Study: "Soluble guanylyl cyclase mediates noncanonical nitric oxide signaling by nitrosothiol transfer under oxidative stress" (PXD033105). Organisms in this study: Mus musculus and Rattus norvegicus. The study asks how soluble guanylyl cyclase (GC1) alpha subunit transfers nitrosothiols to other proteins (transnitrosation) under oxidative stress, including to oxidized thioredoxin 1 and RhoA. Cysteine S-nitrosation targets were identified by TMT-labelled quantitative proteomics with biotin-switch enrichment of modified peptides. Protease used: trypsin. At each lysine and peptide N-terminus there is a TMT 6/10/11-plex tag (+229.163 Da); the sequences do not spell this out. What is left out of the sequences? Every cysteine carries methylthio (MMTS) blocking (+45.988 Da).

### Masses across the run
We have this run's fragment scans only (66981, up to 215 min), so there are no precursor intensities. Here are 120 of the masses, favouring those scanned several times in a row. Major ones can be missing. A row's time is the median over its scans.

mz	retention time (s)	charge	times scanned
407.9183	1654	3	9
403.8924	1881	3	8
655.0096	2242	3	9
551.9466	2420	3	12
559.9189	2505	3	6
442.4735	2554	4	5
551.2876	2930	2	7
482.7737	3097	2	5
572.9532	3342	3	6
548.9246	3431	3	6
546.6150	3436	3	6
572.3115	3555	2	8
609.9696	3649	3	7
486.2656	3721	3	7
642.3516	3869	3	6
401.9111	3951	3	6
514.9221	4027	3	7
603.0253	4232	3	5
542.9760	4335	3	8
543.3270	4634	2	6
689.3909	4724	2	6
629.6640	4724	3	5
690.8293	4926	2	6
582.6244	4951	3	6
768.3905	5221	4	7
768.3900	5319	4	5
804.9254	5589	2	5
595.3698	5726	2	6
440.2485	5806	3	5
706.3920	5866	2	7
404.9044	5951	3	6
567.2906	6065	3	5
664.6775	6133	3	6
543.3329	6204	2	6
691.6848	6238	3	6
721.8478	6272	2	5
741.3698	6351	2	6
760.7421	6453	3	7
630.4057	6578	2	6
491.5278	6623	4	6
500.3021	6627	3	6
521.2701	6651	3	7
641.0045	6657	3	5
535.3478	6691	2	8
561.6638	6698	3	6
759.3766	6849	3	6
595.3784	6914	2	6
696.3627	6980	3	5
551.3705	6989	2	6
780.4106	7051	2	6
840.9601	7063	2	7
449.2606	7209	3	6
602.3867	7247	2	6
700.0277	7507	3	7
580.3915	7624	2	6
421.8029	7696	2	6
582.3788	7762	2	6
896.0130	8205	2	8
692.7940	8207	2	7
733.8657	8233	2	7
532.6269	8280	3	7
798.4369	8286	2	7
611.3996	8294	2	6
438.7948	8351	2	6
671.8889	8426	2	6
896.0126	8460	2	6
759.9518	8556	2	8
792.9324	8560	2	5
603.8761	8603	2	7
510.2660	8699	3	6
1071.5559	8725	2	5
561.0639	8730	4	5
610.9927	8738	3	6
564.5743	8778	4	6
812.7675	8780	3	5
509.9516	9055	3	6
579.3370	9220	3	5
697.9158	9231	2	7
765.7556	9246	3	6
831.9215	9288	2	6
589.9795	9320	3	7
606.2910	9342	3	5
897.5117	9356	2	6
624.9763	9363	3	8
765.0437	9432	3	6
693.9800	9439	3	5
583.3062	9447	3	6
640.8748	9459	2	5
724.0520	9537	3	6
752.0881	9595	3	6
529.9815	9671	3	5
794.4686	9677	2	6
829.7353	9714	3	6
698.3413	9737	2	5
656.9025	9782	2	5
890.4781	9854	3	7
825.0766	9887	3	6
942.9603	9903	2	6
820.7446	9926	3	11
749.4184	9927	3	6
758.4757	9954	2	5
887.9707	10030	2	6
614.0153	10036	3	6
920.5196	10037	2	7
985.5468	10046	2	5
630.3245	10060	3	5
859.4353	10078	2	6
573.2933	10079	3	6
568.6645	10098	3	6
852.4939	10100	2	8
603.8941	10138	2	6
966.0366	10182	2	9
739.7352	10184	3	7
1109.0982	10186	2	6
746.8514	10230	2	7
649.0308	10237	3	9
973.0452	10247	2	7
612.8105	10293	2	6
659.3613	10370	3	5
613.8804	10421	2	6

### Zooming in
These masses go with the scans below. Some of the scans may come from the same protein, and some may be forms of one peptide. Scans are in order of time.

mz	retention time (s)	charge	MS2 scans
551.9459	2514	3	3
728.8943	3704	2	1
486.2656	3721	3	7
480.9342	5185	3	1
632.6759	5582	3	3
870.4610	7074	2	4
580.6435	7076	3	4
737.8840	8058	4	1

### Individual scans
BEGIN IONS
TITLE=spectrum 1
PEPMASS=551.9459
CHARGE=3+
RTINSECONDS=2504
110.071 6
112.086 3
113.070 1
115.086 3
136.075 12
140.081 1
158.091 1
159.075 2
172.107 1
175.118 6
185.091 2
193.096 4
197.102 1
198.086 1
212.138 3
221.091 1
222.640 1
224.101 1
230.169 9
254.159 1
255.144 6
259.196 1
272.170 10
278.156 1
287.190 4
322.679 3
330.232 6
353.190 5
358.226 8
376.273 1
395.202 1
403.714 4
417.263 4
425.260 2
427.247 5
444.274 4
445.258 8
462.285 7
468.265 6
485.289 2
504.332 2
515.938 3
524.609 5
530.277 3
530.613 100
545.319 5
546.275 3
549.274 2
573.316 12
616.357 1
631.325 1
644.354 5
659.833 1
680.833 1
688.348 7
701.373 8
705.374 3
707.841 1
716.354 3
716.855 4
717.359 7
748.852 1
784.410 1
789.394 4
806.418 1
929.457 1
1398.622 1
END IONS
Proposed sequence: GASQAGM(ox)TGYGRPR 0.99
From: Transgelin (Tagln, P31232, Rattus norvegicus)
Peak identities: 112.086: imm. R-17 | 136.075: imm. Y | 158.091: y1-17 | 175.118: y1 | 230.169: intact tag | 254.159: y2-18 | 255.144: y2-17 | 259.196: a1 | 272.170: y2 | 287.190: b1 | 330.232: a2 | 353.190: y6^2+ | 358.226: b2 | 395.202: y7-17^2+ | 403.714: y7^2+ | 417.263: a3 | 427.247: b3-18 | 445.258: b3 | 468.265: y4-17 | 485.289: y4 | 530.613: parent-64^3+ | 545.319: a4 | 546.275: parent-17^3+ | 573.316: b4 | 616.357: a5 | 631.325: y5-17 | 644.354: b5 | 688.348: y6-17 | 701.373: b6 | 705.374: y6 | 784.410: b7-64 | 789.394: y7-17 | 806.418: y7

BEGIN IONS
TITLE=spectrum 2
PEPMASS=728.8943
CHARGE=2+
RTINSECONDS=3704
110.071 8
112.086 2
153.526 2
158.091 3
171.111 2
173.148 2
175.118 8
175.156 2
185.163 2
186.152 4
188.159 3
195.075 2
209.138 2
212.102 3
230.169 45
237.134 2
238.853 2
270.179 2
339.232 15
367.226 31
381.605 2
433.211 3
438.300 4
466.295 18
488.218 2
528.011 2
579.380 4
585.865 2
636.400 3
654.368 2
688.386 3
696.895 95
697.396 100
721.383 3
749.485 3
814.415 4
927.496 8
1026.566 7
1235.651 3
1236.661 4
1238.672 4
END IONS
Proposed sequence: HVIGLQM(ox)GSNR 0.99
From: Transgelin (Tagln, P31232, Rattus norvegicus)
Peak identities: 110.071: imm. H | 112.086: imm. R-17 | 158.091: y1-17 | 175.118: y1 | 230.169: intact tag | 270.179: internal VIG | 339.232: a1 | 367.226: b1 | 433.211: y4 | 438.300: a2 | 466.295: b2 | 579.380: b3 | 636.400: b4 | 696.895: parent-64^2+ | 697.396: parent-64^2+ isotope | 749.485: b5 | 814.415: y8-64 | 927.496: y9-64 | 1026.566: y10-64

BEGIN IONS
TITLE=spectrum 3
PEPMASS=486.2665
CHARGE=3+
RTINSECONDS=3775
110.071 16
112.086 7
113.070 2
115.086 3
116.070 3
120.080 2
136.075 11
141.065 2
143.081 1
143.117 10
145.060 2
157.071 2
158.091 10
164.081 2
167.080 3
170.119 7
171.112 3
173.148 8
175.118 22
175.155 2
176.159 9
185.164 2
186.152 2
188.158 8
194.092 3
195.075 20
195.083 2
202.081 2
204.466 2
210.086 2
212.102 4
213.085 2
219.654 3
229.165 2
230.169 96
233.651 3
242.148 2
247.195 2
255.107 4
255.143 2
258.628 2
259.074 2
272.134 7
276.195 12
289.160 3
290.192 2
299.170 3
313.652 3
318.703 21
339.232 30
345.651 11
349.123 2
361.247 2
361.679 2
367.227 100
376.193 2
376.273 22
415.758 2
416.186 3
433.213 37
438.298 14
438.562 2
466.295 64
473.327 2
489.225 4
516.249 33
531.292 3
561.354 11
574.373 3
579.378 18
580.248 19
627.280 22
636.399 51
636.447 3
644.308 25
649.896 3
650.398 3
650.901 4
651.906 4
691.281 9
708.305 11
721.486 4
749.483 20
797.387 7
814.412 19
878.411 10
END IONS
Same neutral mass as scan 2, in a different charge state. Shared peaks include that scan's b1, b2, b3, b4, b5, y1 and y4.
Proposed sequence: HVIGLQM(ox)GSNR 0.99
From: Transgelin (Tagln, P31232, Rattus norvegicus)
Peak identities: 110.071: imm. H | 112.086: imm. R-17 | 143.117: internal IG-28 | 145.060: internal GS | 158.091: y1-17 | 171.112: internal IG | 175.118: y1 | 202.081: internal SN | 230.169: intact tag | 233.651: b2^2+ | 242.148: internal LQ | 272.134: y2-17 | 289.160: y2 | 290.192: b3^2+ | 299.170: internal GLQ | 318.703: b4^2+ | 339.232: a1 | 345.651: y6-18^2+ | 367.227: b1 | 376.193: y3 | 416.186: y4-17 | 433.213: y4 | 438.298: a2 | 466.295: b2 | 516.249: y5-64 | 579.378: b3 | 580.248: y5 | 636.399: b4 | 644.308: y6-64 | 691.281: y6-17 | 708.305: y6 | 721.486: a5 | 749.483: b5 | 814.412: y8-64 | 878.411: y8

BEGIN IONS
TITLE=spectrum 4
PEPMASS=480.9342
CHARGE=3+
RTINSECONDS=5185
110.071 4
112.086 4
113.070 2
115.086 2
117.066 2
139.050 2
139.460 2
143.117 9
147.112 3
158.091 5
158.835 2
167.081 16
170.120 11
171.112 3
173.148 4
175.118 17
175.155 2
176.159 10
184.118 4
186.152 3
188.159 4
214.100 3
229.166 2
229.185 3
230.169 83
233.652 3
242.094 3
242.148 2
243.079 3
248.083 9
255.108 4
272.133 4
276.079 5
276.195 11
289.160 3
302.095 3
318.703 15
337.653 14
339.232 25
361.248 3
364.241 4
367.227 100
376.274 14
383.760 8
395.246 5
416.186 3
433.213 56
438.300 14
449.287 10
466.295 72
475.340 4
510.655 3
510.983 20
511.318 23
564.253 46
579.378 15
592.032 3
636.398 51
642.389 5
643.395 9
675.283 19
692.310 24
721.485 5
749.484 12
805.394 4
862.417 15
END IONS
Relative to scan 2, this peptide measures about 15.99 Da lighter. Shared peaks include that scan's b1, b2, b3, b4, b5, y1 and y4.
Proposed sequence: HVIGLQMGSNR 0.99
From: Transgelin (Tagln, P31232, Rattus norvegicus)
Peak identities: 110.071: imm. H | 112.086: imm. R-17 | 143.117: internal IG-28 | 158.091: y1-17 | 171.112: internal IG | 175.118: y1 | 184.118: b1^2+ | 230.169: intact tag | 233.652: b2^2+ | 242.148: internal LQ | 272.133: y2-17 | 289.160: y2 | 318.703: b4^2+ | 337.653: y6-18^2+ | 339.232: a1 | 367.227: b1 | 416.186: y4-17 | 433.213: y4 | 438.300: a2 | 466.295: b2 | 564.253: y5 | 579.378: b3 | 636.398: b4 | 675.283: y6-17 | 692.310: y6 | 721.485: a5 | 749.484: b5 | 805.394: y7 | 862.417: y8

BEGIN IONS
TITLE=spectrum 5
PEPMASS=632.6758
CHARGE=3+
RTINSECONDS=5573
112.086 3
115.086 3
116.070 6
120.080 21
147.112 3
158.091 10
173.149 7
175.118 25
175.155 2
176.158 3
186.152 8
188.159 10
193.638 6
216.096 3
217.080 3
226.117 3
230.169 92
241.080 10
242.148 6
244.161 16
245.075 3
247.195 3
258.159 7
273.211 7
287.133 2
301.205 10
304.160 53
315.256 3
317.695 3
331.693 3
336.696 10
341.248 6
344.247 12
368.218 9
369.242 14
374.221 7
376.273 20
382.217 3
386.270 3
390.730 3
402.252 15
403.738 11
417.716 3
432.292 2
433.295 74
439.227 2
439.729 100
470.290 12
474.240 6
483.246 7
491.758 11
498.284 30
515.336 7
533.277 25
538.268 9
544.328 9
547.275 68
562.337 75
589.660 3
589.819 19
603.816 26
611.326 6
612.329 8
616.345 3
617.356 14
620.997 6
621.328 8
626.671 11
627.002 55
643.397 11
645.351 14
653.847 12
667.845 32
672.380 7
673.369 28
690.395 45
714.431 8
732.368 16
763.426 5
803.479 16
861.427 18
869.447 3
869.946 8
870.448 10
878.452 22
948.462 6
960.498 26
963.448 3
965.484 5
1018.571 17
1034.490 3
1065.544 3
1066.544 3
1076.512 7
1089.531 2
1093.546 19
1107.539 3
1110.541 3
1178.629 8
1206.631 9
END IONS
Proposed sequence: REFTDSQLQEGK 0.99
From: Transgelin (Tagln, P31232, Rattus norvegicus)
Peak identities: 112.086: imm. R-17 | 120.080: imm. F | 193.638: b1^2+ | 216.096: internal SQ | 217.080: internal TD | 230.169: intact tag | 242.148: internal QL | 258.159: b2^2+ | 331.693: b3^2+ | 336.696: y4-18^2+ | 376.273: y1 | 382.217: b4^2+ | 386.270: b1 | 433.295: y2 | 439.729: b5^2+ | 474.240: b6-18^2+ | 483.246: b6^2+ | 498.284: b2-17 | 538.268: b7-18^2+ | 544.328: y3-18 | 547.275: b7^2+ | 562.337: y3 | 603.816: b8^2+ | 626.671: parent-18^3+ | 627.002: parent-17^3+ | 645.351: b3-17 | 667.845: b9^2+ | 672.380: y4-18 | 673.369: y4-17 | 690.395: y4 | 732.368: b10^2+ | 763.426: b4 | 803.479: y5 | 861.427: b5-17 | 878.452: b5 | 948.462: b6-17 | 965.484: b6 | 1018.571: y7 | 1065.544: a7 | 1066.544: a7 isotope | 1076.512: b7-17 | 1093.546: b7 | 1178.629: a8 | 1206.631: b8

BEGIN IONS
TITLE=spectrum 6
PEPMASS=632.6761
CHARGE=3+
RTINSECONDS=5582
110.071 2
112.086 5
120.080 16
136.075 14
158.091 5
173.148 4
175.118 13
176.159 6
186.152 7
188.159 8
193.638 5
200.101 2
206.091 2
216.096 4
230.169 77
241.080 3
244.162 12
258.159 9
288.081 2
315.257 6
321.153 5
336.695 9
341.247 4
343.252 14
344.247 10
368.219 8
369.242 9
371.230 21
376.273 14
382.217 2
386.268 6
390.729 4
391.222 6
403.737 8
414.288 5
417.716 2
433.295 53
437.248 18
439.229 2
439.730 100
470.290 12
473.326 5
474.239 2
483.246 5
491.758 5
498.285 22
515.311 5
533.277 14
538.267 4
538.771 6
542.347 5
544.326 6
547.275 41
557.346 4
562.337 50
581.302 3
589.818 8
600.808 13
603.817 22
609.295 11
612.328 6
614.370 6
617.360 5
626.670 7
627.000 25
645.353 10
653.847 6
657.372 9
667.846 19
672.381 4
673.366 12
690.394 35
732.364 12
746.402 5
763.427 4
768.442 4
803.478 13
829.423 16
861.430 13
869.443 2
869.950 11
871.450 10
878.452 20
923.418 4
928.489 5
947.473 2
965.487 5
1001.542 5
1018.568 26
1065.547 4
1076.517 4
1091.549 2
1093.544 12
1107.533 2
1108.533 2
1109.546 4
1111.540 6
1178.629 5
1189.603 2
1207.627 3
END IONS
The same precursor as scan 5 and at about the same time. The peaks in common include that scan's b9^2+, b10^2+, y1, y2, y3, y4, y5 and y7.
Proposed sequence: REFTDSQLQEGK 0.99
From: Transgelin (Tagln, P31232, Rattus norvegicus)
Peak identities: 112.086: imm. R-17 | 120.080: imm. F | 193.638: b1^2+ | 216.096: internal SQ | 230.169: intact tag | 258.159: b2^2+ | 336.695: y4-18^2+ | 376.273: y1 | 382.217: b4^2+ | 386.268: b1 | 433.295: y2 | 439.730: b5^2+ | 474.239: b6-18^2+ | 483.246: b6^2+ | 498.285: b2-17 | 515.311: b2 | 538.267: b7-18^2+ | 544.326: y3-18 | 547.275: b7^2+ | 562.337: y3 | 603.817: b8^2+ | 626.670: parent-18^3+ | 627.000: parent-17^3+ | 645.353: b3-17 | 667.846: b9^2+ | 672.381: y4-18 | 673.366: y4-17 | 690.394: y4 | 732.364: b10^2+ | 746.402: b4-17 | 763.427: b4 | 803.478: y5 | 861.430: b5-17 | 878.452: b5 | 947.473: b6-18 | 965.487: b6 | 1001.542: y7-17 | 1018.568: y7 | 1065.547: a7 | 1076.517: b7-17 | 1093.544: b7 | 1189.603: b8-17

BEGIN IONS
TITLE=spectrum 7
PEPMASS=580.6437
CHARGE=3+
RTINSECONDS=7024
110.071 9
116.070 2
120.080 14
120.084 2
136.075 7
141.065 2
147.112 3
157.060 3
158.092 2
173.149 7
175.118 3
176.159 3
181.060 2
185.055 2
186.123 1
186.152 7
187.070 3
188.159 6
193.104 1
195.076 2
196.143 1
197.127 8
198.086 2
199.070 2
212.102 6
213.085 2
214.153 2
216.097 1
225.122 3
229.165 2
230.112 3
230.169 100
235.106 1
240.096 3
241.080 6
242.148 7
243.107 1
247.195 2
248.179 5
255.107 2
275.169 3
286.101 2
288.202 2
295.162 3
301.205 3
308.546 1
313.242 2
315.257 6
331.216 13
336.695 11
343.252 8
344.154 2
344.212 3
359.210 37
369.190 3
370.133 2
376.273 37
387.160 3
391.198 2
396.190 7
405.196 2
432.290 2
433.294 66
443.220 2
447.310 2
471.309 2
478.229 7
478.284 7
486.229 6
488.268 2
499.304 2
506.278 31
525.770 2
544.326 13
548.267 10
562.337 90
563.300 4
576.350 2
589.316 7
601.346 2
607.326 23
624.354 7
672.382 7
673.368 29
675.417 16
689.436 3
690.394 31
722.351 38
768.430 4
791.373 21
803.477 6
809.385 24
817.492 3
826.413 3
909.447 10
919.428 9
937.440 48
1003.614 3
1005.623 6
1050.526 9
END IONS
Relative to scan 5, the neutral mass is about 156.10 Da lighter. The peaks in common include that scan's y1, y2, y3, y4 and y5. Shifted by that mass: that scan's b4 to 607.326 (b3 here), b5 to 722.351 (b4 here), b6 to 809.385 (b5 here), b7 to 937.440 (b6 here), b8 to 1050.526 (b7 here).
Proposed sequence: EFTDSQLQEGK 0.99
From: Transgelin (Tagln, P31232, Rattus norvegicus)
Peak identities: 120.080: imm. F | 187.070: internal EG | 198.086: internal SQ-18 | 214.153: internal QL-28 | 216.097: internal SQ | 230.169: intact tag | 242.148: internal QL | 331.216: a1 | 336.695: y4-18^2+ | 359.210: b1 | 376.273: y1 | 433.294: y2 | 478.284: a2 | 488.268: b2-18 | 506.278: b2 | 544.326: y3-18 | 562.337: y3 | 589.316: b3-18 | 607.326: b3 | 672.382: y4-18 | 673.368: y4-17 | 690.394: y4 | 722.351: b4 | 791.373: b5-18 | 803.477: y5 | 809.385: b5 | 909.447: a6 | 919.428: b6-18 | 937.440: b6 | 1050.526: b7

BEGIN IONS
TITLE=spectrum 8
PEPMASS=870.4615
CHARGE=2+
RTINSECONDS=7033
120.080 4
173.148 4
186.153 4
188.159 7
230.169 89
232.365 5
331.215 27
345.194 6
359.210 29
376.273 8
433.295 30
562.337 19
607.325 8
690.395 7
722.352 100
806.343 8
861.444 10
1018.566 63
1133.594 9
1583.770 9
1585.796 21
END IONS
The same neutral mass as scan 7, at another charge and at about the same time. Shared peaks include scan 7's b1, b3, b4, y1, y2, y3 and y4.
Proposed sequence: EFTDSQLQEGK 0.99
From: Transgelin (Tagln, P31232, Rattus norvegicus)
Peak identities: 120.080: imm. F | 230.169: intact tag | 331.215: a1 | 359.210: b1 | 376.273: y1 | 433.295: y2 | 562.337: y3 | 607.325: b3 | 690.395: y4 | 722.352: b4 | 1018.566: y7 | 1133.594: y8

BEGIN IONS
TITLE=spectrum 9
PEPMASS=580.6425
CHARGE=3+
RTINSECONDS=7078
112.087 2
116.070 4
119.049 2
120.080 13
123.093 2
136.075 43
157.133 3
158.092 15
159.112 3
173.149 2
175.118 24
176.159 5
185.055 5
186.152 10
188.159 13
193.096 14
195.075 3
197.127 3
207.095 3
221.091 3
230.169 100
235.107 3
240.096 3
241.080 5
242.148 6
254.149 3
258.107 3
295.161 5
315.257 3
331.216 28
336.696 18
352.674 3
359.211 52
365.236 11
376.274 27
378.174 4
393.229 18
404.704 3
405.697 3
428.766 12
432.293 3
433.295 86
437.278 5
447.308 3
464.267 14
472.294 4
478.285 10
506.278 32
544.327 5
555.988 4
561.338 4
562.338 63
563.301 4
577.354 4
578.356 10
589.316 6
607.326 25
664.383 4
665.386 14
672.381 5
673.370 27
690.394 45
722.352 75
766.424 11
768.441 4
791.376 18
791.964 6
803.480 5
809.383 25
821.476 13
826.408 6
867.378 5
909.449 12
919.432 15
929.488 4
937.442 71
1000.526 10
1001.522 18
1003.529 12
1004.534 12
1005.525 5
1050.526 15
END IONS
The same neutral mass as scan 8, at another charge. Recurring here: that scan's b1, b3, b4, y1, y2, y3 and y4.
Proposed sequence: EFTDSQLQEGK 0.99
From: Transgelin (Tagln, P31232, Rattus norvegicus)
Peak identities: 120.080: imm. F | 230.169: intact tag | 240.096: internal QE-18 | 242.148: internal QL | 258.107: internal QE | 331.216: a1 | 336.696: y4-18^2+ | 359.211: b1 | 376.274: y1 | 433.295: y2 | 478.285: a2 | 506.278: b2 | 544.327: y3-18 | 562.338: y3 | 589.316: b3-18 | 607.326: b3 | 672.381: y4-18 | 673.370: y4-17 | 690.394: y4 | 722.352: b4 | 791.376: b5-18 | 803.480: y5 | 809.383: b5 | 909.449: a6 | 919.432: b6-18 | 937.442: b6 | 1050.526: b7

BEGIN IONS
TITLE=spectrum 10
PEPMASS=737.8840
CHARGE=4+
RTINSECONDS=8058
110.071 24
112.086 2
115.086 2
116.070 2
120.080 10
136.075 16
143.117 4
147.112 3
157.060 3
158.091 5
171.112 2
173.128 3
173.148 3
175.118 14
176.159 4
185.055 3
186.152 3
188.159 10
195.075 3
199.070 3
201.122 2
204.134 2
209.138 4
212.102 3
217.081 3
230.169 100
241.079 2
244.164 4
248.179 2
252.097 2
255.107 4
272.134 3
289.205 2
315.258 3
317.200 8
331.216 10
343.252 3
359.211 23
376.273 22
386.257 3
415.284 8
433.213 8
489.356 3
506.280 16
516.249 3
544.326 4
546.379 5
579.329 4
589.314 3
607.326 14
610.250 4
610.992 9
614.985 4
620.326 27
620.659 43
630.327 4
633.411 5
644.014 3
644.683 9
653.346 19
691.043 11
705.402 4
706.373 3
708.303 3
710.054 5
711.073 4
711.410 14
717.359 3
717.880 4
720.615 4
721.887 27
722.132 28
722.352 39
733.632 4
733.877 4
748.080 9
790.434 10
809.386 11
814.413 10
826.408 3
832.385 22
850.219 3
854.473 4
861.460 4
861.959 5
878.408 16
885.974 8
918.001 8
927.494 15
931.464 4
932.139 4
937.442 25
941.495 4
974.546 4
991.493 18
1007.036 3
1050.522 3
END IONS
Relative to scan 3, the neutral mass is about 1491.73 Da heavier. The peaks in common include scan 3's y1, y4, y6 and y8.
Proposed sequence: EFTDSQLQEGKHVIGLQM(ox)GSNR 0.99
From: Transgelin (Tagln, P31232, Rattus norvegicus)
Peak identities: 110.071: imm. H | 112.086: imm. R-17 | 120.080: imm. F | 158.091: y1-17 | 175.118: y1 | 230.169: intact tag | 272.134: y2-17 | 331.216: a1 | 359.211: b1 | 433.213: y4 | 506.280: b2 | 516.249: y5-64 | 544.326: internal EGK | 579.329: a3 | 589.314: b3-18 | 607.326: b3 | 620.326: b12^3+ | 620.659: b12^3+ isotope | 653.346: b13^3+ | 691.043: b14^3+ | 708.303: y6 | 710.054: b15^3+ | 721.887: parent-64^4+ | 722.132: parent-64^4+ isotope | 722.352: b4 | 733.632: parent-17^4+ | 733.877: parent-17^4+ isotope | 790.434: b17^3+ | 809.386: b5 | 814.413: y8-64 | 861.460: b11^2+ | 861.959: b11^2+ isotope | 878.408: y8 | 885.974: y14^2+ | 927.494: y9-64 | 937.442: b6 | 941.495: y15-17^2+ | 991.493: y9 | 1050.522: b7

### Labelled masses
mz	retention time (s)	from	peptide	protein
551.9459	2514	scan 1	GASQAGM(ox)TGYGRPR	Tagln
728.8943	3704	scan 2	HVIGLQM(ox)GSNR	Tagln
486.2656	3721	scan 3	HVIGLQM(ox)GSNR	Tagln
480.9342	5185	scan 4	HVIGLQMGSNR	Tagln
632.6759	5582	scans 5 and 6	REFTDSQLQEGK	Tagln
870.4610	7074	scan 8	EFTDSQLQEGK	Tagln
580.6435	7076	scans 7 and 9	EFTDSQLQEGK	Tagln
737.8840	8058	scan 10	EFTDSQLQEGKHVIGLQM(ox)GSNR	Tagln

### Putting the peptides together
- Scans 1, 2, 3, 4, 5, 6, 7, 8, 9 and 10: 5 peptides of Transgelin (Tagln, P31232, Rattus norvegicus). These scans cover residues 161-197 of its 201 residues.